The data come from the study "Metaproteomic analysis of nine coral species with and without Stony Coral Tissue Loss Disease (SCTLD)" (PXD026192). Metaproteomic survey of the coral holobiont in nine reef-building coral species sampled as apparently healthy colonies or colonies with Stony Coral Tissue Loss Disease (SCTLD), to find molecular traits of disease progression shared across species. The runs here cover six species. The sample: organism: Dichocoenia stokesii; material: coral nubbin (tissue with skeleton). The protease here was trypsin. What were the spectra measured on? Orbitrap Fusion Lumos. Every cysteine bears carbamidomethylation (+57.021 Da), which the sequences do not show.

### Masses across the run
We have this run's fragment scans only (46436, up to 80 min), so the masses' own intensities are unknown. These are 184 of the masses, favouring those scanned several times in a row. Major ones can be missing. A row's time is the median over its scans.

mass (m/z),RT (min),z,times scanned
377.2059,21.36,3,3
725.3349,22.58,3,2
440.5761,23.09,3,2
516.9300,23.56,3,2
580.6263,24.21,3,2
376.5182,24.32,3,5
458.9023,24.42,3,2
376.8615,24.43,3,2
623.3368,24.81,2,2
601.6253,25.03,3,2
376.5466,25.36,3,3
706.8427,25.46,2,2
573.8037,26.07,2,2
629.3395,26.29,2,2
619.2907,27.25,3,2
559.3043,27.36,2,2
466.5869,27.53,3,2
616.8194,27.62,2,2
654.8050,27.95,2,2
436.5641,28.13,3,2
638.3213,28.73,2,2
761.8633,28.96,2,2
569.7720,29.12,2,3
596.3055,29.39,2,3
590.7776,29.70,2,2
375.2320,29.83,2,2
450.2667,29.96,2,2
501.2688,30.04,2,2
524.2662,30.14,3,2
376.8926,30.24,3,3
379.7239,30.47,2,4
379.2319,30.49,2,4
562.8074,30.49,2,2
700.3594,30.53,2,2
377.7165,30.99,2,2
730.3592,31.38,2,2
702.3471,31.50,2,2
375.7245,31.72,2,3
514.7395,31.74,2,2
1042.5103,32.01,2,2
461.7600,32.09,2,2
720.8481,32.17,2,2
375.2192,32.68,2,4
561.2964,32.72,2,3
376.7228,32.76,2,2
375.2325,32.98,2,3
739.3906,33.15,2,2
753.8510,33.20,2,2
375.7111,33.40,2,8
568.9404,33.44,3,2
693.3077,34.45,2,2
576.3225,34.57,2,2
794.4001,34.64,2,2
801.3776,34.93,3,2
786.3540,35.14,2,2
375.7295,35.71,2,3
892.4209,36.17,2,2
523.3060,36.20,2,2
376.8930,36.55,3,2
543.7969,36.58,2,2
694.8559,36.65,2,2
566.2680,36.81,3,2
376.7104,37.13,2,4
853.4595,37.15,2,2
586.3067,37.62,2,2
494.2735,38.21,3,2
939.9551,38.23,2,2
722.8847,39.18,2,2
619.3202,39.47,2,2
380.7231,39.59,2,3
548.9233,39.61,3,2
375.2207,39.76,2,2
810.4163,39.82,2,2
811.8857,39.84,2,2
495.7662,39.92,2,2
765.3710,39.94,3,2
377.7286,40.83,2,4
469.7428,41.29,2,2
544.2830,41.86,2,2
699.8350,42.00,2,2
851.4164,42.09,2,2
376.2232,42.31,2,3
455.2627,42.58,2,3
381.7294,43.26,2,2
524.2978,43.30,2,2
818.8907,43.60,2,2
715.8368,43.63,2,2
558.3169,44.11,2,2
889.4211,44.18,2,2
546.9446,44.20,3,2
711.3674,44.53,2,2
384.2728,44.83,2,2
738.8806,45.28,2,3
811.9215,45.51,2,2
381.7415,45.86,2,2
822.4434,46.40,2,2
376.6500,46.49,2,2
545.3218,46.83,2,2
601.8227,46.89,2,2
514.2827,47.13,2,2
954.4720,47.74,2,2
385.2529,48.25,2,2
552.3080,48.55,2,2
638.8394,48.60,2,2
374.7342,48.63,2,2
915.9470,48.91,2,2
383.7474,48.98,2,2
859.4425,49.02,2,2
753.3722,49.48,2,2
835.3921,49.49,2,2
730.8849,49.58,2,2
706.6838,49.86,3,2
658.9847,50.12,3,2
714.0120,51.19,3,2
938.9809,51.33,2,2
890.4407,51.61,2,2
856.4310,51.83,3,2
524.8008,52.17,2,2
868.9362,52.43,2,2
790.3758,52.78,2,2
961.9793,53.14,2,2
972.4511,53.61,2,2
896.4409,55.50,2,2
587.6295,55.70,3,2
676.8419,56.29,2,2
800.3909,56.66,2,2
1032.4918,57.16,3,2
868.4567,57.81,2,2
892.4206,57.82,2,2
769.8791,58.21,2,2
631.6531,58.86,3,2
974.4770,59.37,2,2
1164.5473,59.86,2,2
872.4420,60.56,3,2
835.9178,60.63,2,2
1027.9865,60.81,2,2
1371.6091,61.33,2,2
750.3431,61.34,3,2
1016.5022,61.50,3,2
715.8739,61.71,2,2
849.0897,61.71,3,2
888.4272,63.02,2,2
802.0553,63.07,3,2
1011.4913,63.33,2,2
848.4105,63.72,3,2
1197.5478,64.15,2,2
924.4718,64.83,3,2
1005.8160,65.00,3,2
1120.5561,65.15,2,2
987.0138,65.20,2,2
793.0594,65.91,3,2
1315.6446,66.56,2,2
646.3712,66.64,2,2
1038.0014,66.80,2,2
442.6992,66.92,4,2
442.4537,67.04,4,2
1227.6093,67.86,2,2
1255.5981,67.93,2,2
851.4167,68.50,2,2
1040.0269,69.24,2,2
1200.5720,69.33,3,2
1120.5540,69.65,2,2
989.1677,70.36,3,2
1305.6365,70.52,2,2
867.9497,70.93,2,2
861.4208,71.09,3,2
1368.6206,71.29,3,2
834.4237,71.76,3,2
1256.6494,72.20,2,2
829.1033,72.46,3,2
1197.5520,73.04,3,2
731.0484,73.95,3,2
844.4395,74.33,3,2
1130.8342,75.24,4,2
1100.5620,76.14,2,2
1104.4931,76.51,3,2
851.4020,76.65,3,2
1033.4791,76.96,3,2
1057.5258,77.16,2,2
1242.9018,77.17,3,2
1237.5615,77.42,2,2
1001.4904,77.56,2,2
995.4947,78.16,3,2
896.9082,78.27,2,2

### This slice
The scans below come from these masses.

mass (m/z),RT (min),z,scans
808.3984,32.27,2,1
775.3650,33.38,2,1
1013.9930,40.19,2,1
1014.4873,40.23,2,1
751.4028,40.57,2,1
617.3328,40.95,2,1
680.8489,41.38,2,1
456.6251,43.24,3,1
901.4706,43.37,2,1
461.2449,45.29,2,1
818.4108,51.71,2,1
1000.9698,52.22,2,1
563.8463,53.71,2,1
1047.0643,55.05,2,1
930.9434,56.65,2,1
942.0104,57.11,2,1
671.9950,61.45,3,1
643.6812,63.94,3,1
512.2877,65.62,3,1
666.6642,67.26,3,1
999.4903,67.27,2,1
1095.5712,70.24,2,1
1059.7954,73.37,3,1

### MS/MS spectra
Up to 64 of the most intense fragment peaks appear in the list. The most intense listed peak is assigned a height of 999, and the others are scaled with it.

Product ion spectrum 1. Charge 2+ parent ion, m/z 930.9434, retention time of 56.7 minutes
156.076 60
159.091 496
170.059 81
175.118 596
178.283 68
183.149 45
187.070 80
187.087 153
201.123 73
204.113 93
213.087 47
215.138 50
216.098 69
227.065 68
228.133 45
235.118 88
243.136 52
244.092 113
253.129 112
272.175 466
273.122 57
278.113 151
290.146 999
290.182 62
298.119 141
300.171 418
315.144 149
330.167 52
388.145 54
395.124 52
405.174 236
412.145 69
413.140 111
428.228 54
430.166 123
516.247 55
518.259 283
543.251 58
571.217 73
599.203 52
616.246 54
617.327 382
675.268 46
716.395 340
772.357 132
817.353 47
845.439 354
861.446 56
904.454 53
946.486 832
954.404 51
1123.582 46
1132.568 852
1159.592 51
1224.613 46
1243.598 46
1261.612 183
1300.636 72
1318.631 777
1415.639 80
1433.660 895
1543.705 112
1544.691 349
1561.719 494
Candidate: IWQDGEWTEVVIDDR, very high
Annotation:
156.076 60 ?
159.091 496 immonium W
170.059 81 ?
175.118 596 y1+
178.283 68 ?
183.149 45 ?
187.070 80 internal GE
187.087 153 ?
201.123 73 ?
204.113 93 ?
213.087 47 ?
215.138 50 ?
216.098 69 internal QD-CO
227.065 68 ?
228.133 45 ?
235.118 88 ?
243.136 52 ?
244.092 113 internal QD
253.129 112 ?
272.175 466 a2+
273.122 57 y2-NH3+
278.113 151 ?
290.146 999 y2+
290.182 62 ?
298.119 141 ?
300.171 418 b2+
315.144 149 internal WQ
330.167 52 internal TEV
388.145 54 y3-NH3+
395.124 52 ?
405.174 236 y3+
412.145 69 ?
413.140 111 ?
428.228 54 b3+
430.166 123 ?
516.247 55 internal WTEV
518.259 283 y4+
543.251 58 ?
571.217 73 ?
599.203 52 ?
616.246 54 ?
617.327 382 y5+
675.268 46 ?
716.395 340 y6+
772.357 132 y13-H2O++
817.353 47 ?
845.439 354 y7+
861.446 56 ?
904.454 53 ?
946.486 832 y8+
954.404 51 ?
1123.582 46 ?
1132.568 852 y9+
1159.592 51 ?
1224.613 46 ?
1243.598 46 y10-H2O+
1261.612 183 y10+
1300.636 72 ?
1318.631 777 y11+
1415.639 80 y12-H2O+
1433.660 895 y12+
1543.705 112 y13-H2O+
1544.691 349 y13-NH3+
1561.719 494 y13+

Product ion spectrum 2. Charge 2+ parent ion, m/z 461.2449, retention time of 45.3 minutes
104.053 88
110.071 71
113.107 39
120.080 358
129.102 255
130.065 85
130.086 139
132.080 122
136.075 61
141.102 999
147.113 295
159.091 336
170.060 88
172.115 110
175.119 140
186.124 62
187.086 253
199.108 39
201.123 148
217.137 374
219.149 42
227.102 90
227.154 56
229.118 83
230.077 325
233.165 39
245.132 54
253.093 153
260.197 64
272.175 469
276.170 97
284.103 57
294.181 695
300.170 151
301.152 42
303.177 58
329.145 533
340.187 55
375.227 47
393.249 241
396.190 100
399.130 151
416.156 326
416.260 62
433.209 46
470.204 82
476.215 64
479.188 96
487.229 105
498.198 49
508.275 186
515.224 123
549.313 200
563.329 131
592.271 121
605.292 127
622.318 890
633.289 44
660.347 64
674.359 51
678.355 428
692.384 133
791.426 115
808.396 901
Candidate: LWNDVFK, very high
Annotation:
104.053 88 ?
110.071 71 ?
113.107 39 ?
120.080 358 immonium F
129.102 255 y1-H2O+
130.065 85 ?
130.086 139 y1-NH3+
132.080 122 ?
136.075 61 ?
141.102 999 ?
147.113 295 y1+
159.091 336 immonium W
170.060 88 ?
172.115 110 ?
175.119 140 ?
186.124 62 ?
187.086 253 ?
199.108 39 ?
201.123 148 ?
217.137 374 ?
219.149 42 ?
227.102 90 ?
227.154 56 ?
229.118 83 ?
230.077 325 internal ND
233.165 39 ?
245.132 54 ?
253.093 153 ?
260.197 64 ?
272.175 469 a2+
276.170 97 y2-H2O+
284.103 57 ?
294.181 695 y2+
300.170 151 b2+
301.152 42 ?
303.177 58 ?
329.145 533 internal NDV
340.187 55 ?
375.227 47 ?
393.249 241 y3+
396.190 100 y6-NH3++
399.130 151 ?
416.156 326 internal WND
416.260 62 ?
433.209 46 ?
470.204 82 ?
476.215 64 internal NDVF
479.188 96 ?
487.229 105 ?
498.198 49 ?
508.275 186 y4+
515.224 123 internal WNDV
549.313 200 ?
563.329 131 ?
592.271 121 ?
605.292 127 y5-NH3+
622.318 890 y5+
633.289 44 ?
660.347 64 ?
674.359 51 ?
678.355 428 ?
692.384 133 ?
791.426 115 ?
808.396 901 y6+

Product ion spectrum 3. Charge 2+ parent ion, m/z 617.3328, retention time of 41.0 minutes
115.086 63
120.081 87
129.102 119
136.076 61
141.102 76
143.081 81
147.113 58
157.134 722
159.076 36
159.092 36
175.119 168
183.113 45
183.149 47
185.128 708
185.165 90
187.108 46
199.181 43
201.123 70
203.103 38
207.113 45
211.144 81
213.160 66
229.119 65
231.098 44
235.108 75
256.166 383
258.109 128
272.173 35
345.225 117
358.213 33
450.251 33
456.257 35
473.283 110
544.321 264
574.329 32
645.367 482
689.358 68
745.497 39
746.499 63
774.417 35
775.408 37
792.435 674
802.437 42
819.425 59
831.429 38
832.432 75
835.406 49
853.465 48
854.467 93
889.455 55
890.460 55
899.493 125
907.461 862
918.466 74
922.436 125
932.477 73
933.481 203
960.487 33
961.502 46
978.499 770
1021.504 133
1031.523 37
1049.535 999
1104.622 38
Candidate: ALAADFTAQGIR, very high
Annotation:
115.086 63 internal AA-CO
120.081 87 immonium F
129.102 119 ?
136.076 61 ?
141.102 76 ?
143.081 81 internal AA
147.113 58 ?
157.134 722 a2+
159.076 36 ?
159.092 36 ?
175.119 168 y1+
183.113 45 ?
183.149 47 ?
185.128 708 b2+
185.165 90 ?
187.108 46 ?
199.181 43 ?
201.123 70 ?
203.103 38 ?
207.113 45 ?
211.144 81 ?
213.160 66 ?
229.119 65 ?
231.098 44 ?
235.108 75 ?
256.166 383 b3+
258.109 128 internal AAD
272.173 35 ?
345.225 117 y3+
358.213 33 ?
450.251 33 ?
456.257 35 y4-NH3+
473.283 110 y4+
544.321 264 y5+
574.329 32 ?
645.367 482 y6+
689.358 68 ?
745.497 39 ?
746.499 63 ?
774.417 35 ?
775.408 37 y7-NH3+
792.435 674 y7+
802.437 42 ?
819.425 59 ?
831.429 38 ?
832.432 75 ?
835.406 49 ?
853.465 48 ?
854.467 93 ?
889.455 55 ?
890.460 55 ?
899.493 125 ?
907.461 862 y8+
918.466 74 ?
922.436 125 ?
932.477 73 ?
933.481 203 ?
960.487 33 y9-H2O+
961.502 46 ?
978.499 770 y9+
1021.504 133 ?
1031.523 37 y10-H2O+
1049.535 999 y10+
1104.622 38 ?

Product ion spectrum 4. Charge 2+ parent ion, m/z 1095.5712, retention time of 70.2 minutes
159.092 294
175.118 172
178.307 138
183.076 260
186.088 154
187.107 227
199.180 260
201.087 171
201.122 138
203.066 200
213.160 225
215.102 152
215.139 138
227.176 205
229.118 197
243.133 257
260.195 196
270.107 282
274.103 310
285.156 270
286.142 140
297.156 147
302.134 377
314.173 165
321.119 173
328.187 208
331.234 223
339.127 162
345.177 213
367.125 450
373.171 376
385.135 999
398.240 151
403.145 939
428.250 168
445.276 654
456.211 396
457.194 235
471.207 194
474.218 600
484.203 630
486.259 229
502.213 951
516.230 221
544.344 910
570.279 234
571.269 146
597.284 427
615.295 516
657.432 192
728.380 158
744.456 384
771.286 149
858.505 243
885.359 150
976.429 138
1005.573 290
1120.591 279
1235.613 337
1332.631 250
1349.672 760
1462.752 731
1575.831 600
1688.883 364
Candidate: EASDVILLNDDFNSIVNAIK, very high
Annotation:
159.092 294 ?
175.118 172 ?
178.307 138 ?
183.076 260 b2-H2O+
186.088 154 internal NA
187.107 227 internal DV-CO
199.180 260 internal IL-CO
201.087 171 b2+
201.122 138 internal SI
203.066 200 internal SD
213.160 225 internal VI
215.102 152 internal DV
215.139 138 ?
227.176 205 internal IL
229.118 197 ?
243.133 257 ?
260.195 196 y2+
270.107 282 b3-H2O+
274.103 310 internal ASD
285.156 270 internal VNA
286.142 140 ?
297.156 147 ?
302.134 377 internal SDV
314.173 165 ?
321.119 173 ?
328.187 208 internal DVI
331.234 223 y3+
339.127 162 ?
345.177 213 ?
367.125 450 ?
373.171 376 internal ASDV
385.135 999 b4-H2O+
398.240 151 internal IVNA
403.145 939 b4+
428.250 168 y4-NH3+
445.276 654 y4+
456.211 396 ?
457.194 235 ?
471.207 194 ?
474.218 600 a5+
484.203 630 b5-H2O+
486.259 229 ?
502.213 951 b5+
516.230 221 ?
544.344 910 y5+
570.279 234 ?
571.269 146 ?
597.284 427 b6-H2O+
615.295 516 b6+
657.432 192 y6+
728.380 158 b7+
744.456 384 y7+
771.286 149 ?
858.505 243 y8+
885.359 150 ?
976.429 138 ?
1005.573 290 y9+
1120.591 279 y10+
1235.613 337 y11+
1332.631 250 b12+
1349.672 760 y12+
1462.752 731 y13+
1575.831 600 y14+
1688.883 364 ?

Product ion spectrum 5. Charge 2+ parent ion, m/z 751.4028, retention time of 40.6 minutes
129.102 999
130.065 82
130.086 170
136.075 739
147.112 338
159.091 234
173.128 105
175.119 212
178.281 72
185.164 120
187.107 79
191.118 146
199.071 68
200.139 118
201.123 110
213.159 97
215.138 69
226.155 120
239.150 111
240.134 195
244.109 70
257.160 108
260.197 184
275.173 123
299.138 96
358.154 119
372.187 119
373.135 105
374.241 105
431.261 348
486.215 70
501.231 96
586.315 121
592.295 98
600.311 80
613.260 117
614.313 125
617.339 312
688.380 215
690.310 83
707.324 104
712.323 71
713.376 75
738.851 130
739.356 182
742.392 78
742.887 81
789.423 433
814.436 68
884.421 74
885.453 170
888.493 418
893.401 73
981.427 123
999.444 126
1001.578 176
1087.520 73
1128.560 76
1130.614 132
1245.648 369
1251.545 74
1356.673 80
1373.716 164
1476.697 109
Candidate: KQDEIVTAWGNLK, very high
Annotation:
129.102 999 y1-H2O+
130.065 82 ?
130.086 170 y1-NH3+
136.075 739 ?
147.112 338 y1+
159.091 234 immonium W
173.128 105 internal VT-CO
175.119 212 ?
178.281 72 ?
185.164 120 internal IV-CO
187.107 79 ?
191.118 146 ?
199.071 68 ?
200.139 118 ?
201.123 110 internal VT
213.159 97 internal IV
215.138 69 ?
226.155 120 ?
239.150 111 b2-H2O+
240.134 195 b2-NH3+
244.109 70 internal WG
257.160 108 b2+
260.197 184 y2+
275.173 123 ?
299.138 96 ?
358.154 119 ?
372.187 119 b3+
373.135 105 internal QDE
374.241 105 y3+
431.261 348 y4+
486.215 70 ?
501.231 96 b4+
586.315 121 a5+
592.295 98 ?
600.311 80 y5-NH3+
613.260 117 ?
614.313 125 b5+
617.339 312 y5+
688.380 215 y6+
690.310 83 ?
707.324 104 ?
712.323 71 ?
713.376 75 b6+
738.851 130 ?
739.356 182 ?
742.392 78 precursor-H2O++
742.887 81 precursor-NH3++
789.423 433 y7+
814.436 68 b7+
884.421 74 ?
885.453 170 ?
888.493 418 y8+
893.401 73 ?
981.427 123 ?
999.444 126 ?
1001.578 176 y9+
1087.520 73 ?
1128.560 76 b10+
1130.614 132 y10+
1245.648 369 y11+
1251.545 74 ?
1356.673 80 y12-NH3+
1373.716 164 y12+
1476.697 109 ?

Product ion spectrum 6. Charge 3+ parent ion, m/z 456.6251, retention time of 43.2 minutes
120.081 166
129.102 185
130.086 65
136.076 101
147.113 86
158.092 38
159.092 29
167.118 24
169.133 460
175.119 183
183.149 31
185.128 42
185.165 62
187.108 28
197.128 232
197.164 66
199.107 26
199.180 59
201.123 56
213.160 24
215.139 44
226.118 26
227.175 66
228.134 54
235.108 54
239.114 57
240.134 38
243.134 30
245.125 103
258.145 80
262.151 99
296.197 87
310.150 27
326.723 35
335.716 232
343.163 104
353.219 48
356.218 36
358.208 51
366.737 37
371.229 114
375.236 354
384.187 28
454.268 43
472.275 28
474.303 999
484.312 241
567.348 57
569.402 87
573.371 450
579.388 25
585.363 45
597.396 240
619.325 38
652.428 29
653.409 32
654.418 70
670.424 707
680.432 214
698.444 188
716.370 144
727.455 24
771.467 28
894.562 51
Candidate: KELLLTPVVISR, very high
Annotation:
120.081 166 ?
129.102 185 ?
130.086 65 ?
136.076 101 ?
147.113 86 ?
158.092 38 y1-NH3+
159.092 29 ?
167.118 24 ?
169.133 460 internal PV-CO
175.119 183 y1+
183.149 31 ?
185.128 42 ?
185.165 62 internal VI-CO
187.108 28 ?
197.128 232 internal PV
197.164 66 ?
199.107 26 internal TP
199.180 59 internal LL-CO
201.123 56 internal IS
213.160 24 internal VI
215.139 44 internal LT
226.118 26 ?
227.175 66 internal LL
228.134 54 ?
235.108 54 ?
239.114 57 ?
240.134 38 b2-H2O+
243.134 30 internal EL
245.125 103 y2-NH3+
258.145 80 b2+
262.151 99 y2+
296.197 87 internal PVV
310.150 27 ?
326.723 35 ?
335.716 232 y6++
343.163 104 ?
353.219 48 b3-H2O+
356.218 36 internal ELL
358.208 51 y3-NH3+
366.737 37 ?
371.229 114 b3+
375.236 354 y3+
384.187 28 ?
454.268 43 ?
472.275 28 ?
474.303 999 y4+
484.312 241 b4+
567.348 57 ?
569.402 87 a5+
573.371 450 y5+
579.388 25 b5-H2O+
585.363 45 ?
597.396 240 b5+
619.325 38 ?
652.428 29 ?
653.409 32 ?
654.418 70 ?
670.424 707 y6+
680.432 214 b6-H2O+
698.444 188 b6+
716.370 144 ?
727.455 24 ?
771.467 28 y7+
894.562 51 b8+

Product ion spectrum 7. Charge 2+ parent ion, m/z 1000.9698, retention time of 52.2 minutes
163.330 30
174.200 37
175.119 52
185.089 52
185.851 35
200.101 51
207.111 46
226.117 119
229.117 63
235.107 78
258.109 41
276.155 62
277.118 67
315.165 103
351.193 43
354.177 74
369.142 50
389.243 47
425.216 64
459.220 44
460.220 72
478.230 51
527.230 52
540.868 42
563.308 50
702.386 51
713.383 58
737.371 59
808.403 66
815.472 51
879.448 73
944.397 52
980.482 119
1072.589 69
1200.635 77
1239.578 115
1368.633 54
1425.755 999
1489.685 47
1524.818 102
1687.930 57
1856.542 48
Candidate: LDFEQEMQTAASSSSLEK, high
Annotation:
163.330 30 ?
174.200 37 ?
175.119 52 ?
185.089 52 ?
185.851 35 ?
200.101 51 ?
207.111 46 ?
226.117 119 ?
229.117 63 b2+
235.107 78 ?
258.109 41 ?
276.155 62 y2+
277.118 67 ?
315.165 103 ?
351.193 43 ?
354.177 74 ?
369.142 50 ?
389.243 47 y3+
425.216 64 ?
459.220 44 ?
460.220 72 ?
478.230 51 ?
527.230 52 ?
540.868 42 ?
563.308 50 y5+
702.386 51 ?
713.383 58 ?
737.371 59 y7+
808.403 66 y8+
815.472 51 ?
879.448 73 y9+
944.397 52 ?
980.482 119 y10+
1072.589 69 ?
1200.635 77 ?
1239.578 115 y12+
1368.633 54 y13+
1425.755 999 ?
1489.685 47 ?
1524.818 102 ?
1687.930 57 ?
1856.542 48 ?

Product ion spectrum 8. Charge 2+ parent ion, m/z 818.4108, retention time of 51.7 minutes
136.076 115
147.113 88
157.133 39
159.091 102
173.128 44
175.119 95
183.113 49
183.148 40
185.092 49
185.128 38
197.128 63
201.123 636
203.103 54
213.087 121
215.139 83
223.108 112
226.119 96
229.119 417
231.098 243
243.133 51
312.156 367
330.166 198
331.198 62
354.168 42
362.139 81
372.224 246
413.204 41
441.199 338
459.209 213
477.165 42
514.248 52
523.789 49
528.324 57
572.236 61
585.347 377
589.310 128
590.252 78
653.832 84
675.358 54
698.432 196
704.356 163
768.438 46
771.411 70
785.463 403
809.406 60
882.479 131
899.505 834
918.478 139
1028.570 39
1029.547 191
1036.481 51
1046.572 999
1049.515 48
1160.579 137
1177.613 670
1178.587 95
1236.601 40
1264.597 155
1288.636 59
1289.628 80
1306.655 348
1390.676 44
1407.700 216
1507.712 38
Candidate: unidentified

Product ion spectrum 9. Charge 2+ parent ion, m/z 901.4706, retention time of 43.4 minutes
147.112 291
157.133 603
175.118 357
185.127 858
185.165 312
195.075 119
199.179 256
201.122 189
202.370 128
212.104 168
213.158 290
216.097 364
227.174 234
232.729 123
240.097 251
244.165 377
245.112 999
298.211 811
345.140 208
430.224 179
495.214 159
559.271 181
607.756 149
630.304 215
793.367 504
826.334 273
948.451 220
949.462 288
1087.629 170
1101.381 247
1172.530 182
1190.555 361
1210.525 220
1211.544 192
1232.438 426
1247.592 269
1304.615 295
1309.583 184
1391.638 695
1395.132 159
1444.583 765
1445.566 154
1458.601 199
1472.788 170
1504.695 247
Candidate: AIIISGGPNSVYAEDAPK, very high
Annotation:
147.112 291 y1+
157.133 603 a2+
175.118 357 ?
185.127 858 b2+
185.165 312 ?
195.075 119 ?
199.179 256 internal II-CO
201.122 189 internal IS
202.370 128 ?
212.104 168 internal PN
213.158 290 ?
216.097 364 ?
227.174 234 internal II
232.729 123 ?
240.097 251 ?
244.165 377 y2+
245.112 999 ?
298.211 811 b3+
345.140 208 ?
430.224 179 y4+
495.214 159 ?
559.271 181 y5+
607.756 149 ?
630.304 215 y6+
793.367 504 y7+
826.334 273 ?
948.451 220 ?
949.462 288 ?
1087.629 170 ?
1101.381 247 ?
1172.530 182 ?
1190.555 361 y11+
1210.525 220 ?
1211.544 192 ?
1232.438 426 ?
1247.592 269 y12+
1304.615 295 y13+
1309.583 184 ?
1391.638 695 y14+
1395.132 159 ?
1444.583 765 ?
1445.566 154 ?
1458.601 199 ?
1472.788 170 ?
1504.695 247 ?

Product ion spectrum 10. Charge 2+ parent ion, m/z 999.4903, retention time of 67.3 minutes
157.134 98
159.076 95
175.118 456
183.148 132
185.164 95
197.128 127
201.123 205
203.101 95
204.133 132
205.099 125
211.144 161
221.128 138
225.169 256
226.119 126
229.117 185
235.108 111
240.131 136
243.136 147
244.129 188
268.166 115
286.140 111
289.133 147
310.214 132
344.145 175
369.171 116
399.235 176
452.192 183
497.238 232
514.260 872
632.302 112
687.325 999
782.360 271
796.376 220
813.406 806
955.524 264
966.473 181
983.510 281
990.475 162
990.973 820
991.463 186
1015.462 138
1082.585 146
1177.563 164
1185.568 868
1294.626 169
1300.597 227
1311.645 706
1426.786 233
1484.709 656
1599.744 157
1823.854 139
Candidate: RLEDLADAVVNDFAYMR, very high
Annotation:
157.134 98 ?
159.076 95 ?
175.118 456 y1+
183.148 132 ?
185.164 95 ?
197.128 127 ?
201.123 205 internal DL-CO
203.101 95 ?
204.133 132 ?
205.099 125 ?
211.144 161 ?
221.128 138 ?
225.169 256 ?
226.119 126 ?
229.117 185 internal DL
235.108 111 internal AY
240.131 136 ?
243.136 147 ?
244.129 188 ?
268.166 115 ?
286.140 111 internal DAV
289.133 147 y2-NH3+
310.214 132 ?
344.145 175 ?
369.171 116 ?
399.235 176 b3+
452.192 183 y3-NH3+
497.238 232 b4-NH3+
514.260 872 b4+
632.302 112 ?
687.325 999 y5+
782.360 271 ?
796.376 220 b7-NH3+
813.406 806 b7+
955.524 264 ?
966.473 181 ?
983.510 281 b9+
990.475 162 precursor-H2O++
990.973 820 precursor-NH3++
991.463 186 ?
1015.462 138 y8+
1082.585 146 b10+
1177.563 164 ?
1185.568 868 y10+
1294.626 169 b12-NH3+
1300.597 227 y11+
1311.645 706 b12+
1426.786 233 ?
1484.709 656 y13+
1599.744 157 y14+
1823.854 139 b16+

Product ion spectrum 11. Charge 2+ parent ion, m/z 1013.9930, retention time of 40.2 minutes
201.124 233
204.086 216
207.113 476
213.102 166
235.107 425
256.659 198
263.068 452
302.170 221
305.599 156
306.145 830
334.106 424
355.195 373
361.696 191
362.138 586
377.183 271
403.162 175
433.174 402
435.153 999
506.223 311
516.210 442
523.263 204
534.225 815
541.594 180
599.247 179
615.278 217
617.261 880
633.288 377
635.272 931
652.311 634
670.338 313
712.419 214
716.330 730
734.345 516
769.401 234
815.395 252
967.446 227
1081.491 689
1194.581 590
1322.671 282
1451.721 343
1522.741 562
Candidate: SFAAQAEKINSIDEYANR, very high
Annotation:
201.124 233 ?
204.086 216 ?
207.113 476 a2+
213.102 166 ?
235.107 425 b2+
256.659 198 ?
263.068 452 ?
302.170 221 ?
305.599 156 ?
306.145 830 b3+
334.106 424 ?
355.195 373 ?
361.696 191 ?
362.138 586 ?
377.183 271 b4+
403.162 175 ?
433.174 402 ?
435.153 999 ?
506.223 311 ?
516.210 442 ?
523.263 204 y4+
534.225 815 ?
541.594 180 ?
599.247 179 ?
615.278 217 ?
617.261 880 ?
633.288 377 ?
635.272 931 y5-NH3+
652.311 634 y5+
670.338 313 ?
712.419 214 ?
716.330 730 ?
734.345 516 ?
769.401 234 ?
815.395 252 b8-H2O+
967.446 227 y8+
1081.491 689 y9+
1194.581 590 y10+
1322.671 282 y11+
1451.721 343 y12+
1522.741 562 y13+

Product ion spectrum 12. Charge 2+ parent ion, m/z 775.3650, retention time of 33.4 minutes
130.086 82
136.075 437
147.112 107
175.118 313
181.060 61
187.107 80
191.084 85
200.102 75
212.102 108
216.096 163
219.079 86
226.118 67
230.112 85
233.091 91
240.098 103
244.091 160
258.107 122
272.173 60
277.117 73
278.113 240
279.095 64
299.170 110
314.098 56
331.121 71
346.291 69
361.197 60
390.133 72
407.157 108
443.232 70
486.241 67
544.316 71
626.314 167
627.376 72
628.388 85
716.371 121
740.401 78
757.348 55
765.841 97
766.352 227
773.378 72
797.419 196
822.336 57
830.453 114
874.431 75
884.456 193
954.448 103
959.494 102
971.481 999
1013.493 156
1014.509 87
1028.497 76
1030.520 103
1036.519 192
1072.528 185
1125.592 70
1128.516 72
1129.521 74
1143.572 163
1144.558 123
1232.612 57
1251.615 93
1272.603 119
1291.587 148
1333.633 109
Candidate: YNEATPTFHQWR, very high
Annotation:
130.086 82 ?
136.075 437 immonium Y
147.112 107 ?
175.118 313 y1+
181.060 61 ?
187.107 80 ?
191.084 85 ?
200.102 75 ?
212.102 108 ?
216.096 163 internal NE-CO
219.079 86 ?
226.118 67 ?
230.112 85 ?
233.091 91 ?
240.098 103 ?
244.091 160 internal NE
258.107 122 ?
272.173 60 ?
277.117 73 ?
278.113 240 b2+
279.095 64 ?
299.170 110 ?
314.098 56 ?
331.121 71 ?
346.291 69 ?
361.197 60 y2+
390.133 72 b3-NH3+
407.157 108 b3+
443.232 70 ?
486.241 67 y7++
544.316 71 ?
626.314 167 y4+
627.376 72 ?
628.388 85 ?
716.371 121 ?
740.401 78 ?
757.348 55 ?
765.841 97 ?
766.352 227 precursor-H2O++
773.378 72 y5+
797.419 196 ?
822.336 57 ?
830.453 114 ?
874.431 75 y6+
884.456 193 ?
954.448 103 y7-NH3+
959.494 102 ?
971.481 999 y7+
1013.493 156 ?
1014.509 87 ?
1028.497 76 ?
1030.520 103 ?
1036.519 192 ?
1072.528 185 y8+
1125.592 70 ?
1128.516 72 ?
1129.521 74 ?
1143.572 163 y9+
1144.558 123 ?
1232.612 57 ?
1251.615 93 ?
1272.603 119 y10+
1291.587 148 ?
1333.633 109 ?

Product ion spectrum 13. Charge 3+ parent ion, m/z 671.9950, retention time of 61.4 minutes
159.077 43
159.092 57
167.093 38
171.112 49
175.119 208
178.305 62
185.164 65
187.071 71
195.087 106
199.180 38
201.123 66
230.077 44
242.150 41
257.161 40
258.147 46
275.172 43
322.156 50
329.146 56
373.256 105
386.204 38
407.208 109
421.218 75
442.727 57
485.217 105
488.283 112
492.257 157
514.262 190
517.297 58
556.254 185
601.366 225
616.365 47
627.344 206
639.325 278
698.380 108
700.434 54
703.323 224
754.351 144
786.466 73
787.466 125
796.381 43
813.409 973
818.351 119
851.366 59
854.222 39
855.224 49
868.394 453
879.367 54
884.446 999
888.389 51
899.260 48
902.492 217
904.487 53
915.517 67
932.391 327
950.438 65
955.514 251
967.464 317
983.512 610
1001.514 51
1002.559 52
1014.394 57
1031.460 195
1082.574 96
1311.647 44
Relative to scan 10, the neutral mass is about 16.00 Da heavier. Shared peaks include that scan's b4+, b7+, b9+, b10+, b12+ and y1+. Moved by the same mass: that scan's y5+ to 703.323, y8+ to 1031.460.
Candidate: RLEDLADAVVNDFAYM(ox)R, very high
Annotation:
159.077 43 internal AD-CO
159.092 57 ?
167.093 38 ?
171.112 49 internal AV
175.119 208 y1+
178.305 62 ?
185.164 65 ?
187.071 71 internal AD
195.087 106 ?
199.180 38 ?
201.123 66 ?
230.077 44 internal ND
242.150 41 ?
257.161 40 ?
258.147 46 ?
275.172 43 ?
322.156 50 y2+
329.146 56 internal VND
373.256 105 ?
386.204 38 ?
407.208 109 b7++
421.218 75 y3-CH4SO+
442.727 57 b8++
485.217 105 y3+
488.283 112 ?
492.257 157 b9++
514.262 190 b4+
517.297 58 ?
556.254 185 y4+
601.366 225 ?
616.365 47 ?
627.344 206 b5+
639.325 278 y5-CH4SO+
698.380 108 b6+
700.434 54 ?
703.323 224 y5+
754.351 144 y6-CH4SO+
786.466 73 ?
787.466 125 ?
796.381 43 b7-NH3+
813.409 973 b7+
818.351 119 y6+
851.366 59 ?
854.222 39 ?
855.224 49 ?
868.394 453 y7-CH4SO+
879.367 54 ?
884.446 999 b8+
888.389 51 ?
899.260 48 ?
902.492 217 ?
904.487 53 ?
915.517 67 ?
932.391 327 y7+
950.438 65 ?
955.514 251 a9+
967.464 317 y8-CH4SO+
983.512 610 b9+
1001.514 51 ?
1002.559 52 ?
1014.394 57 ?
1031.460 195 y8+
1082.574 96 b10+
1311.647 44 b12+

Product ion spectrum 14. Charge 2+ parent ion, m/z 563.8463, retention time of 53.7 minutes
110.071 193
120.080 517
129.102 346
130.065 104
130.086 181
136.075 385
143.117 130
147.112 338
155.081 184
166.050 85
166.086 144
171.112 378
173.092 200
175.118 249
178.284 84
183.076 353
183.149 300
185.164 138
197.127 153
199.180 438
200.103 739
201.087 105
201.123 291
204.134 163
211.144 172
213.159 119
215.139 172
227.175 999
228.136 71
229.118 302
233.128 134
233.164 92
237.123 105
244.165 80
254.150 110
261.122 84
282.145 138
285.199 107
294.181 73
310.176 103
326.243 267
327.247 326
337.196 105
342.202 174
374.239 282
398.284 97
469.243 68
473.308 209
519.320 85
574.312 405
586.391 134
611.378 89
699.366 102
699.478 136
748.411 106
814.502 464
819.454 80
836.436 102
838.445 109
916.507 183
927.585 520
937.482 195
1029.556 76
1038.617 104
Candidate: AQIDLLVGLGK, very high
Annotation:
110.071 193 ?
120.080 517 ?
129.102 346 y1-H2O+
130.065 104 ?
130.086 181 y1-NH3+
136.075 385 ?
143.117 130 ?
147.112 338 y1+
155.081 184 ?
166.050 85 ?
166.086 144 ?
171.112 378 ?
173.092 200 ?
175.118 249 ?
178.284 84 ?
183.076 353 b2-NH3+
183.149 300 ?
185.164 138 ?
197.127 153 ?
199.180 438 ?
200.103 739 b2+
201.087 105 ?
201.123 291 ?
204.134 163 y2+
211.144 172 ?
213.159 119 ?
215.139 172 ?
227.175 999 ?
228.136 71 internal GLG
229.118 302 ?
233.128 134 ?
233.164 92 ?
237.123 105 ?
244.165 80 ?
254.150 110 ?
261.122 84 ?
282.145 138 ?
285.199 107 ?
294.181 73 ?
310.176 103 ?
326.243 267 internal LLV
327.247 326 ?
337.196 105 ?
342.202 174 internal IDL
374.239 282 y4+
398.284 97 ?
469.243 68 ?
473.308 209 y5+
519.320 85 y10-H2O++
574.312 405 ?
586.391 134 y6+
611.378 89 ?
699.366 102 ?
699.478 136 y7+
748.411 106 ?
814.502 464 y8+
819.454 80 ?
836.436 102 ?
838.445 109 ?
916.507 183 ?
927.585 520 y9+
937.482 195 ?
1029.556 76 ?
1038.617 104 y10-NH3+

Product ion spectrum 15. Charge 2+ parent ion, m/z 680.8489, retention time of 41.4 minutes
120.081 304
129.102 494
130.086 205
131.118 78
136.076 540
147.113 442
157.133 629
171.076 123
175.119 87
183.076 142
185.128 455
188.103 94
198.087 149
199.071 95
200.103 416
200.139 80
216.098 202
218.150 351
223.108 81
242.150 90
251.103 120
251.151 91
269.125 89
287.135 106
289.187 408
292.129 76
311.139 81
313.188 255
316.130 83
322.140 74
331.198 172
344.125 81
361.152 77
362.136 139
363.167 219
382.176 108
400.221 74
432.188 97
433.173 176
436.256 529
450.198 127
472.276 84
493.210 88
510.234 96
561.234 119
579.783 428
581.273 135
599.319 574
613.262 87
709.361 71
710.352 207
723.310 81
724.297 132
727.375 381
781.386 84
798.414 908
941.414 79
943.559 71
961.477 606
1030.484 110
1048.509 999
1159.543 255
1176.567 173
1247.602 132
Candidate: LAQSYAQYFAAK, very high
Annotation:
120.081 304 immonium F
129.102 494 y1-H2O+
130.086 205 y1-NH3+
131.118 78 ?
136.076 540 immonium Y
147.113 442 y1+
157.133 629 a2+
171.076 123 ?
175.119 87 ?
183.076 142 ?
185.128 455 b2+
188.103 94 internal QS-CO
198.087 149 internal QS-H2O
199.071 95 ?
200.103 416 internal AQ
200.139 80 y2-H2O+
216.098 202 internal QS
218.150 351 y2+
223.108 81 internal SY-CO
242.150 90 ?
251.103 120 internal SY
251.151 91 ?
269.125 89 internal AQS-H2O
287.135 106 internal AQS
289.187 408 y3+
292.129 76 internal QY
311.139 81 internal YF
313.188 255 b3+
316.130 83 ?
322.140 74 internal SYA
331.198 172 ?
344.125 81 ?
361.152 77 ?
362.136 139 ?
363.167 219 internal YAQ
382.176 108 internal YFA
400.221 74 b4+
432.188 97 ?
433.173 176 ?
436.256 529 y4+
450.198 127 internal AQSY
472.276 84 ?
493.210 88 ?
510.234 96 internal AQYF
561.234 119 ?
579.783 428 y10-H2O++
581.273 135 ?
599.319 574 y5+
613.262 87 ?
709.361 71 ?
710.352 207 y6-NH3+
723.310 81 ?
724.297 132 ?
727.375 381 y6+
781.386 84 y7-NH3+
798.414 908 y7+
941.414 79 ?
943.559 71 ?
961.477 606 y8+
1030.484 110 ?
1048.509 999 y9+
1159.543 255 y10-NH3+
1176.567 173 y10+
1247.602 132 y11+

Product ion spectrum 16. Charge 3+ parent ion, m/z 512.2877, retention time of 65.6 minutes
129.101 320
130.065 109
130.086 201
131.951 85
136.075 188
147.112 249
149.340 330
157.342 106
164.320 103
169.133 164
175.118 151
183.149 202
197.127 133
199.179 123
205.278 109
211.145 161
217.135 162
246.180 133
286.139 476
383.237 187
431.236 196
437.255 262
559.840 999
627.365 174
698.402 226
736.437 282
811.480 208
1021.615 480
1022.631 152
Candidate: DGLMPPLLAMIHVK, very high
Annotation:
129.101 320 y1-H2O+
130.065 109 ?
130.086 201 y1-NH3+
131.951 85 ?
136.075 188 ?
147.112 249 y1+
149.340 330 ?
157.342 106 ?
164.320 103 ?
169.133 164 ?
175.118 151 ?
183.149 202 internal PL-CO
197.127 133 ?
199.179 123 ?
205.278 109 ?
211.145 161 internal PL
217.135 162 ?
246.180 133 y2+
286.139 476 b3+
383.237 187 y3+
431.236 196 ?
437.255 262 ?
559.840 999 y10++
627.365 174 y5+
698.402 226 y6+
736.437 282 ?
811.480 208 y7+
1021.615 480 y9+
1022.631 152 ?

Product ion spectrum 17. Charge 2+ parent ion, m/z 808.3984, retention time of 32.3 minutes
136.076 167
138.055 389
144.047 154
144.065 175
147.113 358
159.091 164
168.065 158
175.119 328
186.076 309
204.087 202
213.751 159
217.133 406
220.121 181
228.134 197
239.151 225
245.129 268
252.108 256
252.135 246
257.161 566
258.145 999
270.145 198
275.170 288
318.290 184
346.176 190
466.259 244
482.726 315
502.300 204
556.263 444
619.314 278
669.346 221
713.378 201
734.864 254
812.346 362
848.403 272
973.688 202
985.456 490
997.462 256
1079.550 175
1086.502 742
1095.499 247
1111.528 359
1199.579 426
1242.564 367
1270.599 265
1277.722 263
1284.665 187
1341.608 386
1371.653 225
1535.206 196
Candidate: FPTALTHNDNMVQK, very high
Annotation:
136.076 167 ?
138.055 389 ?
144.047 154 ?
144.065 175 ?
147.113 358 y1+
159.091 164 ?
168.065 158 ?
175.119 328 ?
186.076 309 ?
204.087 202 ?
213.751 159 ?
217.133 406 a2+
220.121 181 ?
228.134 197 internal VQ
239.151 225 ?
245.129 268 b2+
252.108 256 internal HN
252.135 246 internal PTA-H2O
257.161 566 y2-H2O+
258.145 999 y2-NH3+
270.145 198 internal PTA
275.170 288 y2+
318.290 184 ?
346.176 190 b3+
466.259 244 ?
482.726 315 ?
502.300 204 ?
556.263 444 b10++
619.314 278 y5+
669.346 221 ?
713.378 201 ?
734.864 254 y13++
812.346 362 ?
848.403 272 y7+
973.688 202 ?
985.456 490 y8+
997.462 256 b9+
1079.550 175 ?
1086.502 742 y9+
1095.499 247 ?
1111.528 359 b10+
1199.579 426 y10+
1242.564 367 b11+
1270.599 265 y11+
1277.722 263 ?
1284.665 187 ?
1341.608 386 b12+
1371.653 225 y12+
1535.206 196 ?

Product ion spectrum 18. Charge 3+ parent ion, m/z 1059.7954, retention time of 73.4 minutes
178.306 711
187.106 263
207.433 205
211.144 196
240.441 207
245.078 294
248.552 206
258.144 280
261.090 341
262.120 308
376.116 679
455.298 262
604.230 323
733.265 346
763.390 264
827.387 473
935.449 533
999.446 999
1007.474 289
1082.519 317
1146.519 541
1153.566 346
Candidate: MEDVEEFFNLASNEAYAAFGDGSM(ox)FIEK, high
Annotation:
178.306 711 ?
187.106 263 ?
207.433 205 ?
211.144 196 ?
240.441 207 ?
245.078 294 internal ED
248.552 206 ?
258.144 280 y2-H2O+
261.090 341 b2+
262.120 308 internal FN
376.116 679 b3+
455.298 262 ?
604.230 323 b5+
733.265 346 b6+
763.390 264 ?
827.387 473 y7+
935.449 533 y9-CH4SO+
999.446 999 y9+
1007.474 289 ?
1082.519 317 y10-CH4SO+
1146.519 541 y10+
1153.566 346 ?

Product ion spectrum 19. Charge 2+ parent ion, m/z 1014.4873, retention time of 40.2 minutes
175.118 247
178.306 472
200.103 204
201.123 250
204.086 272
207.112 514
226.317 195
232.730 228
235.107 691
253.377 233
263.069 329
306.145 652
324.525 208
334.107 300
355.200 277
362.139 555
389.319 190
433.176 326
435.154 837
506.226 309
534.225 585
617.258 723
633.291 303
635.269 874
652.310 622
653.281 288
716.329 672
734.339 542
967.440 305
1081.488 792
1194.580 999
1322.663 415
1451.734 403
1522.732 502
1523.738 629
Compared with scan 11, this peptide measures about 0.99 Da heavier. Recurring here: that scan's b3+, y5+, y8+, y9+, y10+, y11+, y12+ and y13+.
Candidate: SFAAQ(deam)AEKINSIDEYANR, high
Annotation:
175.118 247 y1+
178.306 472 ?
200.103 204 ?
201.123 250 internal SI
204.086 272 ?
207.112 514 a2+
226.317 195 ?
232.730 228 ?
235.107 691 b2+
253.377 233 ?
263.069 329 ?
306.145 652 b3+
324.525 208 ?
334.107 300 ?
355.200 277 ?
362.139 555 ?
389.319 190 ?
433.176 326 ?
435.154 837 ?
506.226 309 b5+
534.225 585 ?
617.258 723 ?
633.291 303 ?
635.269 874 y5-NH3+
652.310 622 y5+
653.281 288 ?
716.329 672 ?
734.339 542 ?
967.440 305 y8+
1081.488 792 y9+
1194.580 999 y10+
1322.663 415 y11+
1451.734 403 y12+
1522.732 502 y13+
1523.738 629 y13+ isotope

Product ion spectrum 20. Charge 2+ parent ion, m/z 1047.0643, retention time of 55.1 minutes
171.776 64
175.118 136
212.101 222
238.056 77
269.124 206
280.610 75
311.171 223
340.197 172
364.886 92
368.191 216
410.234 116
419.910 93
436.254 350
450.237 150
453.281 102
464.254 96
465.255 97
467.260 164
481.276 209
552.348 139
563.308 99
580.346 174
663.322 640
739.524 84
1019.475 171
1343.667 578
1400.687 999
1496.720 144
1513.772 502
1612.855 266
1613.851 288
Candidate: IGPNVVIGPGAVIQDGACLSR, high
Annotation:
171.776 64 ?
175.118 136 y1+
212.101 222 internal PN
238.056 77 ?
269.124 206 internal GPN
280.610 75 ?
311.171 223 internal PNV
340.197 172 ?
364.886 92 ?
368.191 216 internal GPNV
410.234 116 ?
419.910 93 ?
436.254 350 ?
450.237 150 ?
453.281 102 a5+
464.254 96 b5-NH3+
465.255 97 ?
467.260 164 ?
481.276 209 b5+
552.348 139 a6+
563.308 99 ?
580.346 174 b6+
663.322 640 y6+
739.524 84 ?
1019.475 171 ?
1343.667 578 y13+
1400.687 999 y14+
1496.720 144 ?
1513.772 502 y15+
1612.855 266 y16+
1613.851 288 y16+ isotope

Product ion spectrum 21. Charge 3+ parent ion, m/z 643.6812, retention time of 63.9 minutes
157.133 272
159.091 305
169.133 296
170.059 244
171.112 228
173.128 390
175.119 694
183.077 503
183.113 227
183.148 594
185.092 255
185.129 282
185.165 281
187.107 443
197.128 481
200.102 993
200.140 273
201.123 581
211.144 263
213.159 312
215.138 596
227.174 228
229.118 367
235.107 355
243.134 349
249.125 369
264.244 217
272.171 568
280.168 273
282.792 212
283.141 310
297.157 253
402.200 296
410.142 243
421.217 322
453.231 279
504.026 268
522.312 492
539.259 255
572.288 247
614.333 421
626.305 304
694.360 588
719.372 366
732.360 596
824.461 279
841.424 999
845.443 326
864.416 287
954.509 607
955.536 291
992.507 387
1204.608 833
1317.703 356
Candidate: AQELVALSYLFGDHLPR, very high
Annotation:
157.133 272 ?
159.091 305 ?
169.133 296 ?
170.059 244 ?
171.112 228 ?
173.128 390 ?
175.119 694 y1+
183.077 503 b2-NH3+
183.113 227 ?
183.148 594 ?
185.092 255 ?
185.129 282 ?
185.165 281 ?
187.107 443 ?
197.128 481 ?
200.102 993 b2+
200.140 273 ?
201.123 581 ?
211.144 263 ?
213.159 312 ?
215.138 596 ?
227.174 228 ?
229.118 367 ?
235.107 355 ?
243.134 349 ?
249.125 369 ?
264.244 217 ?
272.171 568 y2+
280.168 273 ?
282.792 212 ?
283.141 310 ?
297.157 253 ?
402.200 296 ?
410.142 243 ?
421.217 322 y7++
453.231 279 ?
504.026 268 ?
522.312 492 y4+
539.259 255 ?
572.288 247 ?
614.333 421 ?
626.305 304 ?
694.360 588 y6+
719.372 366 ?
732.360 596 ?
824.461 279 ?
841.424 999 y7+
845.443 326 ?
864.416 287 ?
954.509 607 y8+
955.536 291 ?
992.507 387 ?
1204.608 833 y10+
1317.703 356 y11+

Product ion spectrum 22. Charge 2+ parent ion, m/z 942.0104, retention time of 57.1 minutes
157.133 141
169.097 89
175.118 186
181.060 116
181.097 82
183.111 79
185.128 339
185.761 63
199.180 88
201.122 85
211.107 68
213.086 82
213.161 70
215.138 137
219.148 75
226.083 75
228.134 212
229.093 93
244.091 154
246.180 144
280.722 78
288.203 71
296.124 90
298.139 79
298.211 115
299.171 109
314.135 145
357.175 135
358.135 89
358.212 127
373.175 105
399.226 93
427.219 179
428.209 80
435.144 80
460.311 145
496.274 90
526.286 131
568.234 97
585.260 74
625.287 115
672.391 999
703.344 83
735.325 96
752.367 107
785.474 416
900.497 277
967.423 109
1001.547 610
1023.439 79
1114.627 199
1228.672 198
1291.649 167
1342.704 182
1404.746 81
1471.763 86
Candidate: LALNENNLTDLPDTLVK, very high
Annotation:
157.133 141 a2+
169.097 89 ?
175.118 186 ?
181.060 116 ?
181.097 82 ?
183.111 79 ?
185.128 339 b2+
185.761 63 ?
199.180 88 ?
201.122 85 ?
211.107 68 ?
213.086 82 internal PD
213.161 70 internal LV
215.138 137 internal LT
219.148 75 ?
226.083 75 internal NE-H2O
228.134 212 internal LN
229.093 93 internal NN
244.091 154 internal NE
246.180 144 y2+
280.722 78 ?
288.203 71 ?
296.124 90 internal PDT-H2O
298.139 79 ?
298.211 115 b3+
299.171 109 internal ALN
314.135 145 internal PDT
357.175 135 internal LNE
358.135 89 internal NEN
358.212 127 ?
373.175 105 ?
399.226 93 ?
427.219 179 internal TDLP
428.209 80 internal ALNE
435.144 80 ?
460.311 145 y4+
496.274 90 ?
526.286 131 internal PDTLV
568.234 97 ?
585.260 74 ?
625.287 115 ?
672.391 999 y6+
703.344 83 ?
735.325 96 ?
752.367 107 ?
785.474 416 y7+
900.497 277 y8+
967.423 109 ?
1001.547 610 y9+
1023.439 79 ?
1114.627 199 y10+
1228.672 198 y11+
1291.649 167 b12-NH3+
1342.704 182 y12+
1404.746 81 ?
1471.763 86 y13+

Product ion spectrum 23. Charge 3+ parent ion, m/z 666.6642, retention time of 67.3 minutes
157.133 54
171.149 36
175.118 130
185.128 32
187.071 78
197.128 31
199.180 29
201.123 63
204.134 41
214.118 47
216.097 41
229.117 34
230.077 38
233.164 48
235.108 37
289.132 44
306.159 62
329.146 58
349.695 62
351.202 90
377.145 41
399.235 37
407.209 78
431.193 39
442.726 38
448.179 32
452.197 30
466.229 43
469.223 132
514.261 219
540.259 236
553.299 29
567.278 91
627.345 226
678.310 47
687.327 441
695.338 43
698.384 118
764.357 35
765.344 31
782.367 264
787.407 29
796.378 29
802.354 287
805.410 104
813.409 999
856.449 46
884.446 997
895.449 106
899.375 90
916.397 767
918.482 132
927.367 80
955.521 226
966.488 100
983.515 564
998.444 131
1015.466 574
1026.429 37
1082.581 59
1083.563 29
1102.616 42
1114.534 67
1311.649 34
The same neutral mass as scan 10, at another charge and at about the same time. Recurring here: that scan's b4+, b7+, b9+, b10+, b12+, y1+, y5+ and y8+.
Candidate: RLEDLADAVVNDFAYMR, very high
Annotation:
157.133 54 internal LA-CO
171.149 36 ?
175.118 130 y1+
185.128 32 internal LA
187.071 78 internal AD
197.128 31 ?
199.180 29 ?
201.123 63 internal DL-CO
204.134 41 ?
214.118 47 internal VN
216.097 41 ?
229.117 34 internal DL
230.077 38 internal ND
233.164 48 ?
235.108 37 internal AY
289.132 44 y2-NH3+
306.159 62 y2+
329.146 58 internal VND
349.695 62 b6++
351.202 90 ?
377.145 41 internal NDF
399.235 37 b3+
407.209 78 b7++
431.193 39 ?
442.726 38 b8++
448.179 32 internal NDFA
452.197 30 y3-NH3+
466.229 43 ?
469.223 132 y3+
514.261 219 b4+
540.259 236 y4+
553.299 29 ?
567.278 91 ?
627.345 226 b5+
678.310 47 ?
687.327 441 y5+
695.338 43 ?
698.384 118 b6+
764.357 35 ?
765.344 31 ?
782.367 264 ?
787.407 29 ?
796.378 29 b7-NH3+
802.354 287 y6+
805.410 104 ?
813.409 999 b7+
856.449 46 a8+
884.446 997 b8+
895.449 106 ?
899.375 90 y7-NH3+
916.397 767 y7+
918.482 132 ?
927.367 80 ?
955.521 226 a9+
966.488 100 b9-NH3+
983.515 564 b9+
998.444 131 y8-NH3+
1015.466 574 y8+
1026.429 37 ?
1082.581 59 b10+
1083.563 29 ?
1102.616 42 ?
1114.534 67 y9+
1311.649 34 b12+

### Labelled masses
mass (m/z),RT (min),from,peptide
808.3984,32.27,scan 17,FPTALTHNDNMVQK
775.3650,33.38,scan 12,YNEATPTFHQWR
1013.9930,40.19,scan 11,SFAAQAEKINSIDEYANR
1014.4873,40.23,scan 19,SFAAQ(deam)AEKINSIDEYANR
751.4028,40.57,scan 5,KQDEIVTAWGNLK
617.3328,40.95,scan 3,ALAADFTAQGIR
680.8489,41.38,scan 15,LAQSYAQYFAAK
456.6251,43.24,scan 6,KELLLTPVVISR
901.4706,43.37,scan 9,AIIISGGPNSVYAEDAPK
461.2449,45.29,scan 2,LWNDVFK
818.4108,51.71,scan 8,no label
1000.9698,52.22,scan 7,LDFEQEMQTAASSSSLEK
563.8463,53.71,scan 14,AQIDLLVGLGK
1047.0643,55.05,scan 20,IGPNVVIGPGAVIQDGACLSR
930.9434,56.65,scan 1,IWQDGEWTEVVIDDR
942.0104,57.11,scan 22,LALNENNLTDLPDTLVK
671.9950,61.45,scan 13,RLEDLADAVVNDFAYM(ox)R
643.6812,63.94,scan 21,AQELVALSYLFGDHLPR
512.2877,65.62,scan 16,DGLMPPLLAMIHVK
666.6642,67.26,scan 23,RLEDLADAVVNDFAYMR
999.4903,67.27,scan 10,RLEDLADAVVNDFAYMR
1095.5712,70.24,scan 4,EASDVILLNDDFNSIVNAIK
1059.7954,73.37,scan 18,MEDVEEFFNLASNEAYAAFGDGSM(ox)FIEK